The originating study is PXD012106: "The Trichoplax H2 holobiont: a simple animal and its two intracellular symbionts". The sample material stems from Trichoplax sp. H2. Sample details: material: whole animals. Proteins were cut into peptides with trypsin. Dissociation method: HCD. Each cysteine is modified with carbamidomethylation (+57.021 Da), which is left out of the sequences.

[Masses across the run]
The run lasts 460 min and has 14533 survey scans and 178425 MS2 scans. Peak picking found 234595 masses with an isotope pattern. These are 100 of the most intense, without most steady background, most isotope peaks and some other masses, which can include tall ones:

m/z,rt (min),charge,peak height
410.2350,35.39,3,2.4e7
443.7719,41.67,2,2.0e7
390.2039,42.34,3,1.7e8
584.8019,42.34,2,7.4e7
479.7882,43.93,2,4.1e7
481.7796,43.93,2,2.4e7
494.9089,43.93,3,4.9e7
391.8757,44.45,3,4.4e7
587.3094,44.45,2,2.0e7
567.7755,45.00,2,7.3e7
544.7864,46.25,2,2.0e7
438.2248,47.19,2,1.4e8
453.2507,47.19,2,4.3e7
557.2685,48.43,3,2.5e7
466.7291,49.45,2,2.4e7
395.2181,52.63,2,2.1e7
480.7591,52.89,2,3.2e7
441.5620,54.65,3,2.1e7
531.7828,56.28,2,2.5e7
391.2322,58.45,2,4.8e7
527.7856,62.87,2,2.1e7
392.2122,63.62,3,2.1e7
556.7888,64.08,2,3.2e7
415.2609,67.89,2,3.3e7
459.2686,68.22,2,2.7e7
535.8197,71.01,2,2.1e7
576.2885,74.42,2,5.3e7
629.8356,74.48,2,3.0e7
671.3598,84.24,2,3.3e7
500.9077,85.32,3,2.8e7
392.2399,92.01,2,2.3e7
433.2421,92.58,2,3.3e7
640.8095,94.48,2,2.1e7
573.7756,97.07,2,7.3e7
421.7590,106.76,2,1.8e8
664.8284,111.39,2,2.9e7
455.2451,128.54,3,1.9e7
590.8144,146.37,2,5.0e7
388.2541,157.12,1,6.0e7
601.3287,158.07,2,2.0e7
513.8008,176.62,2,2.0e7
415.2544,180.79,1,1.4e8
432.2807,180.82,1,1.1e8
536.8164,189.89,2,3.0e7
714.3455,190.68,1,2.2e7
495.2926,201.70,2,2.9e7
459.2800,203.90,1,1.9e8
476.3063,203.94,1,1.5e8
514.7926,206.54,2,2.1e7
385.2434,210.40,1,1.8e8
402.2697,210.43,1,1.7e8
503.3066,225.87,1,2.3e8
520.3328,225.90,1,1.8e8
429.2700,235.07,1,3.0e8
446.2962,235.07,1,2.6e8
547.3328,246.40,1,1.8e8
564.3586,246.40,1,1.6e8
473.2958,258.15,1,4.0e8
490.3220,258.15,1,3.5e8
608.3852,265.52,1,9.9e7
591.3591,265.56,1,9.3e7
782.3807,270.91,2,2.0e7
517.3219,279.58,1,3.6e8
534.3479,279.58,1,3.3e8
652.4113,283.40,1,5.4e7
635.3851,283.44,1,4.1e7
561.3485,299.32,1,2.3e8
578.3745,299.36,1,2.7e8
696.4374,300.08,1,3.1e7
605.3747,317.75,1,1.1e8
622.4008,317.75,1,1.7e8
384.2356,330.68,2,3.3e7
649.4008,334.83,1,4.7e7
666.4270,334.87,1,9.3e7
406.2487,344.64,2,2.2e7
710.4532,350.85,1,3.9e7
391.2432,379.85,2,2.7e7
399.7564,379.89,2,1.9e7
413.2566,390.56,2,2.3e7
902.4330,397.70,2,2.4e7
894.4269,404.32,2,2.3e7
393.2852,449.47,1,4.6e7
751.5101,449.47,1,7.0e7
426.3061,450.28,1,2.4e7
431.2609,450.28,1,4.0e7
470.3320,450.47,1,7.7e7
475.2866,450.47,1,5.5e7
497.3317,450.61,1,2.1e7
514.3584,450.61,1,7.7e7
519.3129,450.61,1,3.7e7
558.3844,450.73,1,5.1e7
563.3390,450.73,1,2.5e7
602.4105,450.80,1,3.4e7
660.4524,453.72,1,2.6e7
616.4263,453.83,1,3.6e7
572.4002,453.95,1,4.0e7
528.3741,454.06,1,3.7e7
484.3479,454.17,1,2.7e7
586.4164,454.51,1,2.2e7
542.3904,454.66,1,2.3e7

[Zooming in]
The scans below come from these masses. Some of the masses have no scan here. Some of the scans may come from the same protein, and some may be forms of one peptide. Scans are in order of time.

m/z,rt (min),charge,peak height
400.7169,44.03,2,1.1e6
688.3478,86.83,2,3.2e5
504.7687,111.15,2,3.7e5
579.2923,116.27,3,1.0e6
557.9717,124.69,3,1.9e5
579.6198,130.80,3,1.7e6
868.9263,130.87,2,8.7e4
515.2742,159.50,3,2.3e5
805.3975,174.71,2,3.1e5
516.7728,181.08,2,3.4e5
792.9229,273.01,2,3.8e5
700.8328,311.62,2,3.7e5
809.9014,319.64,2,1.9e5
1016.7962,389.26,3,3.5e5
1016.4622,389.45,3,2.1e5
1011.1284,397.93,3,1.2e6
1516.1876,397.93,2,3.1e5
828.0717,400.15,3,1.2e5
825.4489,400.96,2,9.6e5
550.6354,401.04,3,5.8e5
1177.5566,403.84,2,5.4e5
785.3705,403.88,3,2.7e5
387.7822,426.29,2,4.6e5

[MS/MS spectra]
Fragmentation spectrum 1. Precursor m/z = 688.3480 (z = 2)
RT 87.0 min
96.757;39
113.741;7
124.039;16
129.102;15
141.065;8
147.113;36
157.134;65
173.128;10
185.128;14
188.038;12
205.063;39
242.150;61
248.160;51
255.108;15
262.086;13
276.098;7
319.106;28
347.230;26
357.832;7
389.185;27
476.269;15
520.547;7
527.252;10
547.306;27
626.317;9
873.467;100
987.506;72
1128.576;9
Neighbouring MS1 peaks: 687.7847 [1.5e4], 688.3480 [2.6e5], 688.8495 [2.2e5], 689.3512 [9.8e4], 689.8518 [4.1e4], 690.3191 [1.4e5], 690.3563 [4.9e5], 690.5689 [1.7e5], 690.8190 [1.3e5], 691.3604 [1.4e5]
Peptide call: ALGM[Oxidation]NPTQAEVTK
Estimated confidence: almost certain, 99%
Alternatives: none found
Source protein: EF-hand domain-containing protein (TRIADDRAFT_60842, B3S9B3, Trichoplax adhaerens)
Interpreted peaks: 129.102 (y1-18); 147.113 (y1); 157.134 (a2); 185.128 (b2); 205.063 (internal GM[Oxidation]); 242.150 (b3); 248.160 (y2); 262.086 (internal M[Oxidation]N); 319.106 (internal GM[Oxidation]N); 347.230 (y3); 389.185 (b4); 476.269 (y4); 547.306 (y5); 626.317 (internal PTQAEV); 873.467 (y8); 987.506 (y9)

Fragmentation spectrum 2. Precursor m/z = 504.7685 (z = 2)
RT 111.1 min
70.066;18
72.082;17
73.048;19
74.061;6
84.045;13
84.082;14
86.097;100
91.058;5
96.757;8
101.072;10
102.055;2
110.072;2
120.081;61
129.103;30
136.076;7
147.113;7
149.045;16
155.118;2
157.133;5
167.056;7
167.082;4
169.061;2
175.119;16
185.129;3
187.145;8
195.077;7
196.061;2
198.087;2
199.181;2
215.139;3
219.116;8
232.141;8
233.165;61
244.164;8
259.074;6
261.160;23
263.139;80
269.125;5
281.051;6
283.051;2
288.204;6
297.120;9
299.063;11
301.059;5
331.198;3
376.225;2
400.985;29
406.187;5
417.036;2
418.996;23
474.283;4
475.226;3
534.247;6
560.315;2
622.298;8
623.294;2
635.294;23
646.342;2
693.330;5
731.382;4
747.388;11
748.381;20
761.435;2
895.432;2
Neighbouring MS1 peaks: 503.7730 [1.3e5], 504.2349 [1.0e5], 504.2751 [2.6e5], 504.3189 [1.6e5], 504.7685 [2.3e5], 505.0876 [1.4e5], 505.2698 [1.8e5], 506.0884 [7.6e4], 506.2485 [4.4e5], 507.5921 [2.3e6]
Peptide call: IFITQACR
Estimated confidence: almost certain, 99%
Alternatives: none found
Source protein: Caspase family p20 domain-containing protein (TRIADDRAFT_30262, B3S772, Trichoplax adhaerens)
Interpreted peaks: 74.061 (imm T); 84.045 (imm Q-17); 86.097 (imm L/I); 101.072 (imm Q); 120.081 (imm F); 175.119 (y1); 233.165 (a2); 261.160 (b2); 406.187 (y3); 534.247 (y4); 635.294 (y5); 748.381 (y6)

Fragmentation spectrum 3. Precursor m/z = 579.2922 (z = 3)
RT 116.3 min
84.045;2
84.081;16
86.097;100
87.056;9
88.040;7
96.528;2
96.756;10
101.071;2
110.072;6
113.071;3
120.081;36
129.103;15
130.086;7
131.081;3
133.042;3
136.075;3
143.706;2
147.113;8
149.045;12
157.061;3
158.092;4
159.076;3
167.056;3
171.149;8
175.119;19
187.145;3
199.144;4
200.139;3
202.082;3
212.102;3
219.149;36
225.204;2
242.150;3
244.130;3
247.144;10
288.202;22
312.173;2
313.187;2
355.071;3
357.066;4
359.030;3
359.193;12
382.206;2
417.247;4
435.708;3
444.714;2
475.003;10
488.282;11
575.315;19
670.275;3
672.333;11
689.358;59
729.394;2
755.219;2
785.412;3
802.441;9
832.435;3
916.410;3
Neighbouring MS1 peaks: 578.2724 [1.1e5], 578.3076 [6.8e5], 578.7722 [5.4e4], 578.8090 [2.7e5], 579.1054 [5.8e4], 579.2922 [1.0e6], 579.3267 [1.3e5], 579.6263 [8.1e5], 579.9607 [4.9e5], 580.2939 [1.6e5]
Peptide call: VFDKDGNGTINSAELR
Estimated confidence: almost certain, 99%
Alternatives: none found
Source protein: EF-hand domain-containing protein (TRIADDRAFT_60842, B3S9B3, Trichoplax adhaerens)
Interpreted peaks: 84.045 (imm E-18); 84.081 (imm K-17); 86.097 (imm L/I); 87.056 (imm N); 88.040 (imm D); 120.081 (imm F); 131.081 (internal GT-28); 158.092 (y1-17); 159.076 (internal GT); 175.119 (y1); 202.082 (internal NS); 219.149 (a2); 244.130 (internal DK); 247.144 (b2); 288.202 (y2); 417.247 (y3); 488.282 (y4); 575.315 (y5); 672.333 (y6-17); 689.358 (y6); 785.412 (y7-17); 802.441 (y7); 916.410 (b9-18)

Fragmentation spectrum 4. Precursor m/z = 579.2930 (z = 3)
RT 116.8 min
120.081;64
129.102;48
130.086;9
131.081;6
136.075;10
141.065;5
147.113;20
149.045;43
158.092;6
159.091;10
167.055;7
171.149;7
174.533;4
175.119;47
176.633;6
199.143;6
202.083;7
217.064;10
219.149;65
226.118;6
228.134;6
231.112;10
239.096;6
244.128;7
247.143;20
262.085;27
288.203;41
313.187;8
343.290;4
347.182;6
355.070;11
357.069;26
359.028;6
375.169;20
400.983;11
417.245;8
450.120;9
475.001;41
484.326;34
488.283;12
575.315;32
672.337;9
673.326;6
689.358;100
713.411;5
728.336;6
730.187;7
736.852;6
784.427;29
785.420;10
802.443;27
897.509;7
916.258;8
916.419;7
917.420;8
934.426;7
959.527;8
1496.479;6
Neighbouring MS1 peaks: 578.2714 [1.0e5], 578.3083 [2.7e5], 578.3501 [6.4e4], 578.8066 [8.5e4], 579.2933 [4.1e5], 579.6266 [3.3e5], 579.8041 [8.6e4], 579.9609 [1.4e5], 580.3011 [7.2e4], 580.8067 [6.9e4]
The same precursor as scan 3. Shared peaks include scan 3's b2, y1, y2, y3, y4, y5, y6 and y7.
Peptide call: VFDKDGNGTINSAELR
Estimated confidence: almost certain, 99%
Alternatives: none found
Source protein: EF-hand domain-containing protein (TRIADDRAFT_60842, B3S9B3, Trichoplax adhaerens)
Interpreted peaks: 120.081 (imm F); 158.092 (y1-17); 175.119 (y1); 202.083 (internal NS); 219.149 (a2); 228.134 (internal IN); 244.128 (internal DK); 247.143 (b2); 288.203 (y2); 417.245 (y3); 488.283 (y4); 575.315 (y5); 672.337 (y6-17); 689.358 (y6); 736.852 (y14-17^2); 784.427 (y7-18); 785.420 (y7-17); 802.443 (y7); 916.419 (b9-18); 917.420 (b9-18 13C); 934.426 (b9)

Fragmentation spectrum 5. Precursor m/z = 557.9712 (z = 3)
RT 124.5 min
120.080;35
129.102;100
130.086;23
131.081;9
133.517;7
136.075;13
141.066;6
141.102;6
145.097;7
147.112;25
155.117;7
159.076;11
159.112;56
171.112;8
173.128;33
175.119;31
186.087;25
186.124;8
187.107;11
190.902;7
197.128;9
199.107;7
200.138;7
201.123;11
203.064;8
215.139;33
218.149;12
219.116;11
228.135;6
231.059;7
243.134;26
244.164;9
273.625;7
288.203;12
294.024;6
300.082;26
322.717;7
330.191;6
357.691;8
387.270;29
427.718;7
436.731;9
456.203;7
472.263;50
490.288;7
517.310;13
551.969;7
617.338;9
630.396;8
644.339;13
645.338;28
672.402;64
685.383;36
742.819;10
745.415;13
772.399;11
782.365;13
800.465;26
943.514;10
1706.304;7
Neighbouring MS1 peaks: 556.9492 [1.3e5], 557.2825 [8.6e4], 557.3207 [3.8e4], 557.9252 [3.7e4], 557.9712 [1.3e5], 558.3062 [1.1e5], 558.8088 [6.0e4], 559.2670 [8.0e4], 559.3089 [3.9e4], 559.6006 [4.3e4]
Peptide call: KGDGKIDSAQLGDVLR
Estimated confidence: almost certain, 99%
Alternatives: none found
Source protein: EF-hand domain-containing protein (TRIADDRAFT_60842, B3S9B3, Trichoplax adhaerens)
Interpreted peaks: 175.119 (y1); 186.124 (b2); 288.203 (y2); 357.691 (b7^2); 387.270 (y3); 427.718 (b9-18^2); 436.731 (b9^2); 551.969 (prec-18^3); 672.402 (y6); 772.399 (y15^2); 800.465 (y7)

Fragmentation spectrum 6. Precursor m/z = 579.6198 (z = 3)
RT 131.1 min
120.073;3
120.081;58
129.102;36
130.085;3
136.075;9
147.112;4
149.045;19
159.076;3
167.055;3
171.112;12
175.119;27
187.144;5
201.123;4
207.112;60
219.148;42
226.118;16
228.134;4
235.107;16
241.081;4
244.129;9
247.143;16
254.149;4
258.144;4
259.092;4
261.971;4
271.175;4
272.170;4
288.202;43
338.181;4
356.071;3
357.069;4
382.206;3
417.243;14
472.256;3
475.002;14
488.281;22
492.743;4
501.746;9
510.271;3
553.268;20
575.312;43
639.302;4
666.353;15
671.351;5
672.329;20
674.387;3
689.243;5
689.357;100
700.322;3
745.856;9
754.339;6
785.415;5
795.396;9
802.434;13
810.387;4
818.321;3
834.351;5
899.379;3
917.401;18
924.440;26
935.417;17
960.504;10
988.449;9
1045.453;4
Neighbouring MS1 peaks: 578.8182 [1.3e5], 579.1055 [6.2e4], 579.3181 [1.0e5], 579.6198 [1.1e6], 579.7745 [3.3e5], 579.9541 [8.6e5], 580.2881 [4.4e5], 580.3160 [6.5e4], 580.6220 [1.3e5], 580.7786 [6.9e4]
Compared with scan 4, this peptide measures about 0.98 Da heavier. The peaks in common include scan 4's b2, y1, y2, y3, y4, y5, y6 and y7. Shifted by that mass: scan 4's b9 to 935.417.
Peptide call: VFDKDGN[Deamidated]GTINSAELR
Estimated confidence: highly likely, 95%
Alternatives: none found
Source protein: EF-hand domain-containing protein (TRIADDRAFT_60842, B3S9B3, Trichoplax adhaerens)
Interpreted peaks: 120.081 (imm F); 159.076 (internal GT); 175.119 (y1); 219.148 (a2); 228.134 (internal IN); 244.129 (internal DK); 247.143 (b2); 271.175 (y2-17); 288.202 (y2); 417.243 (y3); 472.256 (b4-18); 488.281 (y4); 575.312 (y5); 671.351 (y6-18); 672.329 (y6-17); 689.357 (y6); 745.856 (y14^2); 785.415 (y7-17); 802.434 (y7); 810.387 (y15-18^2); 834.351 (b8); 917.401 (b9-18); 935.417 (b9); 960.504 (y9)

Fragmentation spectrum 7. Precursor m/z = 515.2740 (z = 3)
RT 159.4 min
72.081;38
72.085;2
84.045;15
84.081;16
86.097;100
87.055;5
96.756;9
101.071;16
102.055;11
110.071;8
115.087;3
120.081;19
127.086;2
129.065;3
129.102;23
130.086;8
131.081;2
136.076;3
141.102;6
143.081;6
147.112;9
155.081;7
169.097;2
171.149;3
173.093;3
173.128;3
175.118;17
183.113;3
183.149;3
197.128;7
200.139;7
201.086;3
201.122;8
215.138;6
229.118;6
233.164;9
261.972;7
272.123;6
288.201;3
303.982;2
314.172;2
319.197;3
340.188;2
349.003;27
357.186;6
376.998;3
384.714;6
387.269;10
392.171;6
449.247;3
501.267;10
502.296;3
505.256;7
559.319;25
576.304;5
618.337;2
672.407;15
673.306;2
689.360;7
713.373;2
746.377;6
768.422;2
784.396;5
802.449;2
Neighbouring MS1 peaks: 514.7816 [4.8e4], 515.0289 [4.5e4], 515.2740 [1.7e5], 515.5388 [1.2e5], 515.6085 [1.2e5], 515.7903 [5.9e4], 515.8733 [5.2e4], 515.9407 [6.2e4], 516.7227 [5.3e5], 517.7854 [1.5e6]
Relative to scan 5, the neutral mass is about 128.09 Da lighter. Shared peaks include scan 5's y1, y2, y3 and y6.
Peptide call: GDGKIDSAQLGDVLR
Estimated confidence: almost certain, 99%
Alternatives: none found
Source protein: EF-hand domain-containing protein (TRIADDRAFT_60842, B3S9B3, Trichoplax adhaerens)
Interpreted peaks: 72.081 (imm V); 84.045 (imm Q-17); 84.081 (imm K-17); 86.097 (imm L/I); 101.071 (imm Q); 175.118 (y1); 272.123 (internal GDV); 288.201 (y2); 387.269 (y3); 502.296 (y4); 559.319 (y5); 672.407 (y6); 673.306 (b7)

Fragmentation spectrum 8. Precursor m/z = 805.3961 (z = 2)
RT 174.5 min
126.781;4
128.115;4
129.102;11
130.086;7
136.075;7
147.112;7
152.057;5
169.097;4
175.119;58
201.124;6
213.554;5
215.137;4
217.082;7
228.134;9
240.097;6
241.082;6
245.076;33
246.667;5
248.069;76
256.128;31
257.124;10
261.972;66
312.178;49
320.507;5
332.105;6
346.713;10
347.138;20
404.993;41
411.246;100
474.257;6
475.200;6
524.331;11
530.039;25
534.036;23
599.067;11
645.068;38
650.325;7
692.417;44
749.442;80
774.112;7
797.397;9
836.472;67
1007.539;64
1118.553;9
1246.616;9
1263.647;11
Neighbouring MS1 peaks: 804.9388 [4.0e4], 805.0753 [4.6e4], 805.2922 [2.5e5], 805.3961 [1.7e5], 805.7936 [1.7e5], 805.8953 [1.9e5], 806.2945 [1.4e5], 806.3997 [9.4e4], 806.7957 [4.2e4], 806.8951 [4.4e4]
Peptide call: SCVQQPLFESSLSK
Estimated confidence: almost certain, 99%
Alternatives: none found
Source protein: Caspase family p20 domain-containing protein (TRIADDRAFT_30262, B3S772, Trichoplax adhaerens)
Interpreted peaks: 129.102 (y1-18); 130.086 (y1-17); 147.112 (y1); 248.069 (b2); 347.138 (b3); 475.200 (b4); 650.325 (y6); 797.397 (y7); 1007.539 (y9); 1118.553 (y10-17); 1246.616 (y11-17); 1263.647 (y11)

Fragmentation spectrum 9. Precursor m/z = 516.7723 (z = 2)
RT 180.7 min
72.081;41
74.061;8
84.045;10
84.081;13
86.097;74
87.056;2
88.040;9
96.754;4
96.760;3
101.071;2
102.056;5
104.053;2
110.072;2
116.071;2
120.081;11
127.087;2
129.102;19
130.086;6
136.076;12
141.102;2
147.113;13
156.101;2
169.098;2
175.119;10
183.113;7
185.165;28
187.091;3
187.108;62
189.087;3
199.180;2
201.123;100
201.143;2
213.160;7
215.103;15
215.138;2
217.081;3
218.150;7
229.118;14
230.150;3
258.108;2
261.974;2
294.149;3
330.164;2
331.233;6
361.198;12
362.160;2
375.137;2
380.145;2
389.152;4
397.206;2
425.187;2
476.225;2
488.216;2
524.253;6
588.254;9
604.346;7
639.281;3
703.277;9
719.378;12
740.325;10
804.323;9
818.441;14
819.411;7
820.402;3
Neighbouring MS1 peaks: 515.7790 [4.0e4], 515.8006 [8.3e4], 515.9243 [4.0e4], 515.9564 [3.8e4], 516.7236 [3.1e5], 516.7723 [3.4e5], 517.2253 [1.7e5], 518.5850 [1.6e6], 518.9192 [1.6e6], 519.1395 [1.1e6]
Peptide call: DVVDCIIAK
Estimated confidence: almost certain, 99%
Alternatives: none found
Source protein: Caspase family p20 domain-containing protein (TRIADDRAFT_30262, B3S772, Trichoplax adhaerens)
Interpreted peaks: 72.081 (imm V); 84.081 (imm K-17); 86.097 (imm L/I); 88.040 (a1); 129.102 (y1-18); 130.086 (y1-17); 147.113 (y1); 187.108 (a2); 201.123 (y2-17); 215.103 (b2); 218.150 (y2); 331.233 (y3); 389.152 (internal DCI); 488.216 (internal VDCI); 604.346 (y5); 719.378 (y6); 818.441 (y7)
Probably co-isolated: DLTDYMM[Oxidation]K, 2+, precursor 516.72. Ions: 229.118 (b2); 294.149 (y2); 330.164 (b3); 425.187 (y3); 588.254 (y4); 703.277 (y5); 804.323 (y6)

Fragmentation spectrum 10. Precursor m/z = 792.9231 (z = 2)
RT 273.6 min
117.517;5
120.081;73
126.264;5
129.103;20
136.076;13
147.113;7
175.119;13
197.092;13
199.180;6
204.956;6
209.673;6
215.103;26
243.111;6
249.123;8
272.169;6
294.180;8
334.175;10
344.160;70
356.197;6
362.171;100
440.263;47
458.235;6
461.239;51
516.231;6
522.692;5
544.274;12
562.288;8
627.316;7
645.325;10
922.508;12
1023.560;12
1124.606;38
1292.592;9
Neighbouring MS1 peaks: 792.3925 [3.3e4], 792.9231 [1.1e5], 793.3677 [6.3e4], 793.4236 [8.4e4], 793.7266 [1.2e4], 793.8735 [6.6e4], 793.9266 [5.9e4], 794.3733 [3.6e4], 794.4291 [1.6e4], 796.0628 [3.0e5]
Peptide call: [Acetyl]-ATFVTTQPSGIPAPR
Estimated confidence: almost certain, 99%
Alternatives: none found
Source protein: Uncharacterized protein (TRIADDRAFT_57407, B3RZD0, Trichoplax adhaerens)
Interpreted peaks: 120.081 (imm F); 175.119 (y1); 197.092 (b2-18); 215.103 (b2); 249.123 (internal TF); 272.169 (y2); 334.175 (a3); 344.160 (b3-18); 362.171 (b3); 440.263 (y4); 461.239 (b4); 544.274 (b5-18); 562.288 (b5); 645.325 (b6-18); 922.508 (y9); 1023.560 (y10); 1124.606 (y11)

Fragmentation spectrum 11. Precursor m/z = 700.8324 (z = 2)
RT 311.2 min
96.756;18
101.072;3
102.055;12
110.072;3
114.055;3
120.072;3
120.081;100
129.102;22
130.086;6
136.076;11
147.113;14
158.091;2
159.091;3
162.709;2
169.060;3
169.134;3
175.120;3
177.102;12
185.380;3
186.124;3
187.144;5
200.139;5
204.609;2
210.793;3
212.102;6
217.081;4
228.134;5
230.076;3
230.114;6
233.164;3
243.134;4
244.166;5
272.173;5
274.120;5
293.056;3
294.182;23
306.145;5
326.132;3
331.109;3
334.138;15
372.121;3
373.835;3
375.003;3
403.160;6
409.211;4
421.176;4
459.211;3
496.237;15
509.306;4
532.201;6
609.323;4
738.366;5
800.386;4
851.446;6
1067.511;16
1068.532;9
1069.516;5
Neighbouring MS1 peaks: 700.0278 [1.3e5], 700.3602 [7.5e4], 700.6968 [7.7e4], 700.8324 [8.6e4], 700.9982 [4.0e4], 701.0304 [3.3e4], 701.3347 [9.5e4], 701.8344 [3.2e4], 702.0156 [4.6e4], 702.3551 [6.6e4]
Peptide call: [Acetyl]-SGFSEIEISDFK
Estimated confidence: almost certain, 99%
Alternatives: none found
Source protein: EF-hand domain-containing protein (TRIADDRAFT_60842, B3S9B3, Trichoplax adhaerens)
Interpreted peaks: 102.055 (a1); 120.081 (imm F); 129.102 (y1-18); 130.086 (y1-17); 147.113 (y1); 169.060 (b2-18); 217.081 (internal SE); 243.134 (internal EI); 294.182 (y2); 306.145 (a3); 334.138 (b3); 403.160 (b4-18); 409.211 (y3); 421.176 (b4); 459.211 (internal SEIE); 496.237 (y4); 532.201 (b5-18); 609.323 (y5); 738.366 (y6); 851.446 (y7); 1067.511 (y9)

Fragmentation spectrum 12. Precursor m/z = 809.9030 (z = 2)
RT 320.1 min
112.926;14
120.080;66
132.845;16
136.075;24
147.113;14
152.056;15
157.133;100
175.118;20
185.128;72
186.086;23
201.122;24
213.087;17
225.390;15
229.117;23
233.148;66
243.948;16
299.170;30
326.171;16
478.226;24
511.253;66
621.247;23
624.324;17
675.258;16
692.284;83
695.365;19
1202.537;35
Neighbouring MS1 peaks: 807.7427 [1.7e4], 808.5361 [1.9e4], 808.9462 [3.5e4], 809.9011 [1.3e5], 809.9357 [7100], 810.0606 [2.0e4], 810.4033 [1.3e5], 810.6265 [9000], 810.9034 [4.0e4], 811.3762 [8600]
Peptide call: none found

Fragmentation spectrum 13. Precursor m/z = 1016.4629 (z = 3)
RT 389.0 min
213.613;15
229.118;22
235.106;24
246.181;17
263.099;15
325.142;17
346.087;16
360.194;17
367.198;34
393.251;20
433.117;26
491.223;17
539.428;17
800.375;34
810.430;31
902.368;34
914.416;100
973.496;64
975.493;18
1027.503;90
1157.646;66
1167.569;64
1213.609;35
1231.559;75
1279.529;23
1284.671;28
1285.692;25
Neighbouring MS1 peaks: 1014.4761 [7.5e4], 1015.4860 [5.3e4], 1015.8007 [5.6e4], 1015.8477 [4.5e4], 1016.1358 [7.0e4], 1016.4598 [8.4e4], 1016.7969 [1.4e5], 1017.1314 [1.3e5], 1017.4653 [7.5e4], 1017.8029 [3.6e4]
Peptide call: LSDDDVEQLLSGVDDSQGM[Oxidation]INYEDFVK
Estimated confidence: highly likely, 90%
Alternatives: none found
Source protein: EF-hand domain-containing protein (TRIADDRAFT_60842, B3S9B3, Trichoplax adhaerens)
Interpreted peaks: 246.181 (y2); 346.087 (internal DDD); 393.251 (y3); 433.117 (internal SDDD); 800.375 (y6); 902.368 (b8); 914.416 (y7); 1027.503 (y8); 1231.559 (y10)

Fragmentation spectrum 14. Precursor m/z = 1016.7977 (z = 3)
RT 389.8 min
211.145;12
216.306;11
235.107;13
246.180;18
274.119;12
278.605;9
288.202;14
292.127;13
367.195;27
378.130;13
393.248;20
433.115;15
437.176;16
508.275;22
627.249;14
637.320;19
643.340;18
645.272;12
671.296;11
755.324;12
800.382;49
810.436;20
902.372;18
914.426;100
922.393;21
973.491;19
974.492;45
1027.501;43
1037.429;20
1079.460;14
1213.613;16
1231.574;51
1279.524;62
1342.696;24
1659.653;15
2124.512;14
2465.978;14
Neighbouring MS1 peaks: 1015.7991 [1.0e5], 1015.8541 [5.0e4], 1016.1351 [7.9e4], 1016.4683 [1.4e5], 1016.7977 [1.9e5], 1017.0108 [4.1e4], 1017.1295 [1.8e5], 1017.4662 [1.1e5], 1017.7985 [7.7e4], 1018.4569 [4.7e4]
Peptide call: LSDDDVEQLLSGVDDSQGM[Oxidation]INYEDFVK as its M+1 isotope
Estimated confidence: highly likely, 90%
Alternatives: none found
Source protein: EF-hand domain-containing protein (TRIADDRAFT_60842, B3S9B3, Trichoplax adhaerens)
Interpreted peaks: 246.180 (y2); 393.248 (y3); 508.275 (y4); 637.320 (y5); 645.272 (b6); 800.382 (y6); 902.372 (b8); 914.426 (y7); 1027.501 (y8); 1231.574 (y10)

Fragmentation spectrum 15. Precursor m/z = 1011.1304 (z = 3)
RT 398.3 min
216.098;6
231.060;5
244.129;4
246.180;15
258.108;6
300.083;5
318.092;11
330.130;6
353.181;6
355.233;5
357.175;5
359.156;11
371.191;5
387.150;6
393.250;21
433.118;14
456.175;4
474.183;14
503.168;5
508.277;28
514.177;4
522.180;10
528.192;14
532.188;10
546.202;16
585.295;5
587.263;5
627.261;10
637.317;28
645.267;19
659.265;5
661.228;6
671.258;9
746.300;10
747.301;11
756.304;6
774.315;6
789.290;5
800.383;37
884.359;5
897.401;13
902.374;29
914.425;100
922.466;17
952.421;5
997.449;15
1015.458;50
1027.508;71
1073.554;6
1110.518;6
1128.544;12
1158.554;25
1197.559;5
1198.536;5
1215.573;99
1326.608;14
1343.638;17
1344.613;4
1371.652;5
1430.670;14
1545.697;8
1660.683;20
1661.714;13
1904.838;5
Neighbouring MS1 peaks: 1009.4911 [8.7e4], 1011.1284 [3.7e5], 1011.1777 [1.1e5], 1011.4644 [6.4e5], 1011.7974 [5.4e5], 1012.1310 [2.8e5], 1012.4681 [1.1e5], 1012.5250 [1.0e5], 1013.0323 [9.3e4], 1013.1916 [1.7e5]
Relative to scan 13, this peptide measures about 16.00 Da lighter. Shared peaks include that scan's b8, y2, y3, y6, y7 and y8.
Peptide call: LSDDDVEQLLSGVDDSQGMINYEDFVK
Estimated confidence: almost certain, 99%
Alternatives: none found
Source protein: EF-hand domain-containing protein (TRIADDRAFT_60842, B3S9B3, Trichoplax adhaerens)
Interpreted peaks: 216.098 (internal SQ); 231.060 (internal DD); 244.129 (internal SGV); 246.180 (y2); 258.108 (internal EQ); 300.083 (internal SDD-18); 318.092 (internal SDD); 330.130 (internal DDV); 353.181 (internal EQL-18); 355.233 (internal QLL); 357.175 (internal VEQ); 359.156 (internal SGVD); 371.191 (internal EQL); 387.150 (internal GVDD); 393.250 (y3); 433.118 (internal SDDD); 508.277 (y4); 522.180 (internal NYED); 528.192 (b5-18); 546.202 (b5); 627.261 (b6-18); 637.317 (y5); 645.267 (b6); 756.304 (b7-18); 774.315 (b7); 800.383 (y6); 884.359 (b8-18); 897.401 (y7-17); 902.374 (b8); 914.425 (y7); 952.421 (y17^2); 997.449 (b9-18); 1015.458 (b9); 1027.508 (y8); 1110.518 (b10-18); 1128.544 (b10); 1158.554 (y9); 1197.559 (b11-18); 1198.536 (b11-17); 1215.573 (b11); 1326.608 (y11-17); 1343.638 (y11); 1371.652 (b13); 1430.670 (y12); 1545.697 (y13)

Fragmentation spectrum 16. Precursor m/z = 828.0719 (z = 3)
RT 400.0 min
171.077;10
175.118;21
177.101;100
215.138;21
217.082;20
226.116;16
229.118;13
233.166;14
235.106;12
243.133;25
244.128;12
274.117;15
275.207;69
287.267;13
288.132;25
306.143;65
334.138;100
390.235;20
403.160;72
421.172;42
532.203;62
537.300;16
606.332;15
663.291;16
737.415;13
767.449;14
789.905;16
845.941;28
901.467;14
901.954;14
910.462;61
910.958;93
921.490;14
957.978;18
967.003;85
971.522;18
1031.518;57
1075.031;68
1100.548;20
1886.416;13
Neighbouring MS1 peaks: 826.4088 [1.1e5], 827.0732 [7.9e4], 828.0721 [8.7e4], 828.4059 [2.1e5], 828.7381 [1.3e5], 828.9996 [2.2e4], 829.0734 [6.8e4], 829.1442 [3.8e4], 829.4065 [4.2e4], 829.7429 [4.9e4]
Peptide call: [Acetyl]-SGFSEIEISDFKEAYSLFDKK
Estimated confidence: almost certain, 99%
Alternatives: none found
Source protein: EF-hand domain-containing protein (TRIADDRAFT_60842, B3S9B3, Trichoplax adhaerens)
Interpreted peaks: 215.138 (internal EI-28); 217.082 (internal SE); 235.106 (internal FS); 243.133 (internal EI); 244.128 (internal DK); 275.207 (y2); 306.143 (a3); 334.138 (b3); 390.235 (y3); 403.160 (b4-18); 421.172 (b4); 532.203 (b5-18); 537.300 (y4); 663.291 (b6); 737.415 (y6); 845.941 (y14^2); 901.467 (y15-18^2); 901.954 (y15-17^2); 910.462 (y15^2); 910.958 (y15^2 13C); 957.978 (y16-18^2); 967.003 (y16^2); 971.522 (y8); 1031.518 (y17^2); 1075.031 (y18^2); 1100.548 (y9)

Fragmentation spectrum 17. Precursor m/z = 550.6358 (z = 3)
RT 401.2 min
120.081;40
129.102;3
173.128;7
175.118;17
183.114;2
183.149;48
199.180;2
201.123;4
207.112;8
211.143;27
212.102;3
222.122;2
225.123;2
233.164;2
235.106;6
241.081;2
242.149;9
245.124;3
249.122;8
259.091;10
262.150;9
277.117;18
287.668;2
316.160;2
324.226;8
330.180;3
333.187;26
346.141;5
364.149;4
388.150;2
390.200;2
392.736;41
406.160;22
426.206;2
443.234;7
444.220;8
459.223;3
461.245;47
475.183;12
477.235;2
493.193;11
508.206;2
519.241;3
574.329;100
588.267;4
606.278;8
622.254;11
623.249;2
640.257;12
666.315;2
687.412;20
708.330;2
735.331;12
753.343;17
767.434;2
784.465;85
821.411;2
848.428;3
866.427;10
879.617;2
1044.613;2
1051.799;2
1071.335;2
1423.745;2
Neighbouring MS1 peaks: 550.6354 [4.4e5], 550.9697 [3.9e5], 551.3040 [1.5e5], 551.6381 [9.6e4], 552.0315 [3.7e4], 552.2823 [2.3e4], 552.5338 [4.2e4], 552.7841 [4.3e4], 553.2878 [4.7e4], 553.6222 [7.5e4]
Peptide call: ISFEEFLPILQASR
Estimated confidence: almost certain, 99%
Alternatives: none found
Source protein: EF-hand domain-containing protein (TRIADDRAFT_60842, B3S9B3, Trichoplax adhaerens)
Interpreted peaks: 120.081 (imm F); 173.128 (a2); 175.118 (y1); 183.114 (b2-18); 183.149 (internal LP-28); 201.123 (b2); 207.112 (internal SF-28); 211.143 (internal LP); 222.122 (y4-18^2); 235.106 (internal SF); 241.081 (internal EE-18); 242.149 (internal LQ); 245.124 (y2-17); 249.122 (internal FE-28); 259.091 (internal EE); 262.150 (y2); 277.117 (internal FE); 287.668 (y5^2); 316.160 (y3-17); 324.226 (internal LPI); 330.180 (b3-18); 333.187 (y3); 346.141 (internal SFE-18); 364.149 (internal SFE); 388.150 (internal FEE-18); 390.200 (internal EFL); 392.736 (y7^2); 406.160 (internal FEE); 443.234 (y4-18); 444.220 (y4-17); 459.223 (b4-18); 461.245 (y4); 477.235 (b4); 493.193 (internal SFEE); 519.241 (internal EEFL); 574.329 (y5); 588.267 (b5-18); 606.278 (b5); 687.412 (y6); 735.331 (b6-18); 753.343 (b6); 767.434 (y7-17); 784.465 (y7); 866.427 (b7); 1044.613 (y9)

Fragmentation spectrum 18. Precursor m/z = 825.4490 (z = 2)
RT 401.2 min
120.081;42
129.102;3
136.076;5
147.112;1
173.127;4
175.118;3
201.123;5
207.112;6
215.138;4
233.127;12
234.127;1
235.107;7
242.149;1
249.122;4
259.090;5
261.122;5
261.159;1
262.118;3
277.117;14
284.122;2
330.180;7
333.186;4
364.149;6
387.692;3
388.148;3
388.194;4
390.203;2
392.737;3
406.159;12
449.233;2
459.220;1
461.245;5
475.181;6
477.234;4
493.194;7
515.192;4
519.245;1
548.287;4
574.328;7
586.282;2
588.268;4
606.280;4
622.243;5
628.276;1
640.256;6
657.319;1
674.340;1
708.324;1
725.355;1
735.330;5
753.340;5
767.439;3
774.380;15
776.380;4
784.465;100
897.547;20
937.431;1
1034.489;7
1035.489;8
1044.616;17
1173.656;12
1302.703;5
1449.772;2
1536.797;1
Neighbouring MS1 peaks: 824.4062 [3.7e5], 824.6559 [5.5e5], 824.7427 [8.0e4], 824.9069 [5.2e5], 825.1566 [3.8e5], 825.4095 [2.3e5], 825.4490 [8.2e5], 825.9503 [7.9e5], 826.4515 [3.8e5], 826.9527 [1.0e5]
The same neutral mass as scan 17, at another charge and at about the same time. Recurring here: that scan's b6, y1, y3, y4, y5, y7, y7^2 and y9.
Peptide call: ISFEEFLPILQASR
Estimated confidence: almost certain, 99%
Alternatives: none found
Source protein: EF-hand domain-containing protein (TRIADDRAFT_60842, B3S9B3, Trichoplax adhaerens)
Interpreted peaks: 120.081 (imm F); 173.127 (a2); 175.118 (y1); 201.123 (b2); 207.112 (internal SF-28); 235.107 (internal SF); 242.149 (internal LQ); 249.122 (internal FE-28); 259.090 (internal EE); 261.159 (internal FL); 277.117 (internal FE); 330.180 (b3-18); 333.186 (y3); 364.149 (internal SFE); 388.148 (internal FEE-18); 390.203 (internal EFL); 392.737 (y7^2); 406.159 (internal FEE); 459.220 (b4-18); 461.245 (y4); 477.234 (b4); 493.194 (internal SFEE); 519.245 (internal EEFL); 574.328 (y5); 588.268 (b5-18); 606.280 (b5); 735.330 (b6-18); 753.340 (b6); 767.439 (y7-17); 784.465 (y7); 897.547 (y8); 1044.616 (y9); 1173.656 (y10); 1302.703 (y11); 1449.772 (y12); 1536.797 (y13)

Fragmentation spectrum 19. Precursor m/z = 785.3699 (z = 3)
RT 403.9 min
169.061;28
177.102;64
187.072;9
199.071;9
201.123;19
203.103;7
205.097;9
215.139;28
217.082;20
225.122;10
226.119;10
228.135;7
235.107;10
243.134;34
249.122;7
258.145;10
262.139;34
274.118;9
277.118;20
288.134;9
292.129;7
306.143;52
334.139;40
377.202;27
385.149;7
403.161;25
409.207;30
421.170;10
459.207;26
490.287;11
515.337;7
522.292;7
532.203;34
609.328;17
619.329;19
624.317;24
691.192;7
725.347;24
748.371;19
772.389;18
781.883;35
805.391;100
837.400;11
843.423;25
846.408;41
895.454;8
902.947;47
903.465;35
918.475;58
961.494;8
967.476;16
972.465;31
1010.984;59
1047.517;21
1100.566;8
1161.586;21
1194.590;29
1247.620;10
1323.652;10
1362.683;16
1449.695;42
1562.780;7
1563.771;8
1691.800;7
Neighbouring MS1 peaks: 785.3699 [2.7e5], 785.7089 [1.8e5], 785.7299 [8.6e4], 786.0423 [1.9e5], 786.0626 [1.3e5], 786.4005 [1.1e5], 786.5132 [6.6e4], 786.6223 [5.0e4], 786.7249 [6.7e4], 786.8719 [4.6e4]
Compared with scan 16, the neutral mass is about 128.11 Da lighter. Shared peaks include that scan's b3 and b4. Shifted by that mass, divided by the ion's charge: that scan's y8 to 843.423 (y7 here), y14^2 to 781.883 (y13^2 here), y15^2 to 846.408 (y14^2 here), y16^2 to 902.947 (y15^2 here), y17^2 to 967.476 (y16^2 here).
Peptide call: [Acetyl]-SGFSEIEISDFKEAYSLFDK
Estimated confidence: highly likely, 90%
Alternatives: none found
Source protein: EF-hand domain-containing protein (TRIADDRAFT_60842, B3S9B3, Trichoplax adhaerens)
Interpreted peaks: 169.061 (b2-18); 177.102 (internal GF-28); 187.072 (b2); 199.071 (internal SE-18); 201.123 (internal IS); 205.097 (internal GF); 215.139 (internal EI-28); 217.082 (internal SE); 225.122 (internal EI-18); 235.107 (internal FS); 243.134 (internal EI); 258.145 (internal KE); 262.139 (y2); 274.118 (internal GFS-18); 292.129 (internal GFS); 306.143 (a3); 334.139 (b3); 403.161 (b4-18); 409.207 (y3); 421.170 (b4); 459.207 (internal SEIE); 522.292 (y4); 532.203 (b5-18); 609.328 (y5); 624.317 (y10^2); 725.347 (y12^2); 772.389 (y6); 781.883 (y13^2); 837.400 (y14-18^2); 843.423 (y7); 846.408 (y14^2); 902.947 (y15^2); 967.476 (y16^2); 972.465 (y8); 1010.984 (y17^2); 1100.566 (y9); 1247.620 (y10); 1449.695 (y12); 1562.780 (y13); 1563.771 (y13 13C); 1691.800 (y14)

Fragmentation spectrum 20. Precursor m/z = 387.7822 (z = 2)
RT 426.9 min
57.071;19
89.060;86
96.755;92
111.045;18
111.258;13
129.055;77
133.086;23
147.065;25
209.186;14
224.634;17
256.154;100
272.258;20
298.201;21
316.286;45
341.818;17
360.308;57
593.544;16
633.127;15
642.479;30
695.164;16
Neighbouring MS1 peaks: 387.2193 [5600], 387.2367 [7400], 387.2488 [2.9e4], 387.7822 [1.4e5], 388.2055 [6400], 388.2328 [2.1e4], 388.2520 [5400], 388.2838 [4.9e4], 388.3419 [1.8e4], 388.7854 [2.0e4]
Peptide call: unidentified

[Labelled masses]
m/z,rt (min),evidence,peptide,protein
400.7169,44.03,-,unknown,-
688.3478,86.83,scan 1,ALGM[Oxidation]NPTQAEVTK,EF-hand domain-containing protein (B3S9B3)
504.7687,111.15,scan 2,IFITQACR,Caspase family p20 domain-containing protein (B3S772)
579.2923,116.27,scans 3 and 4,VFDKDGNGTINSAELR,EF-hand domain-containing protein (B3S9B3)
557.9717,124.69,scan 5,KGDGKIDSAQLGDVLR,EF-hand domain-containing protein (B3S9B3)
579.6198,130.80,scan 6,VFDKDGN[Deamidated]GTINSAELR,EF-hand domain-containing protein (B3S9B3)
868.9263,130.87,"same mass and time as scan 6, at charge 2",VFDKDGN[Deamidated]GTINSAELR,EF-hand domain-containing protein (B3S9B3)
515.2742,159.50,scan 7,GDGKIDSAQLGDVLR,EF-hand domain-containing protein (B3S9B3)
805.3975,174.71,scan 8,SCVQQPLFESSLSK,Caspase family p20 domain-containing protein (B3S772)
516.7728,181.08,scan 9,DVVDCIIAK,Caspase family p20 domain-containing protein (B3S772)
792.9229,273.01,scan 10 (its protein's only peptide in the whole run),[Acetyl]-ATFVTTQPSGIPAPR,Uncharacterized protein (B3RZD0) (rests on one peptide)
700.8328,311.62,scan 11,[Acetyl]-SGFSEIEISDFK,EF-hand domain-containing protein (B3S9B3)
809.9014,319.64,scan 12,unknown,-
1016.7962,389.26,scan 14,LSDDDVEQLLSGVDDSQGM[Oxidation]INYEDFVK as its M+1 isotope,EF-hand domain-containing protein (B3S9B3)
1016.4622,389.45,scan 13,LSDDDVEQLLSGVDDSQGM[Oxidation]INYEDFVK,EF-hand domain-containing protein (B3S9B3)
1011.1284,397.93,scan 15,LSDDDVEQLLSGVDDSQGMINYEDFVK,EF-hand domain-containing protein (B3S9B3)
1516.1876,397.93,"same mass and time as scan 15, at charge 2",LSDDDVEQLLSGVDDSQGMINYEDFVK,EF-hand domain-containing protein (B3S9B3)
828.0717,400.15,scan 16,[Acetyl]-SGFSEIEISDFKEAYSLFDKK,EF-hand domain-containing protein (B3S9B3)
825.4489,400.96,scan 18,ISFEEFLPILQASR,EF-hand domain-containing protein (B3S9B3)
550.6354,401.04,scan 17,ISFEEFLPILQASR,EF-hand domain-containing protein (B3S9B3)
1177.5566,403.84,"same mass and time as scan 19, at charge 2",[Acetyl]-SGFSEIEISDFKEAYSLFDK,EF-hand domain-containing protein (B3S9B3)
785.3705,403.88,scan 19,[Acetyl]-SGFSEIEISDFKEAYSLFDK,EF-hand domain-containing protein (B3S9B3)
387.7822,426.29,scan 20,unknown,-

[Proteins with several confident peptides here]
- Scans 1, 3, 4, 5, 6, 7, 11, 13, 14, 15, 16, 17, 18 and 19: 9 peptides of EF-hand domain-containing protein (TRIADDRAFT_60842, B3S9B3, Trichoplax adhaerens). These scans cover residues 2-50, 63-76, 93-108 and 118-144 of its 149 residues.
- Scans 2, 8 and 9: 3 peptides of Caspase family p20 domain-containing protein (TRIADDRAFT_30262, B3S772, Trichoplax adhaerens). These scans cover residues 32-40, 68-75 and 175-188 of its 195 residues.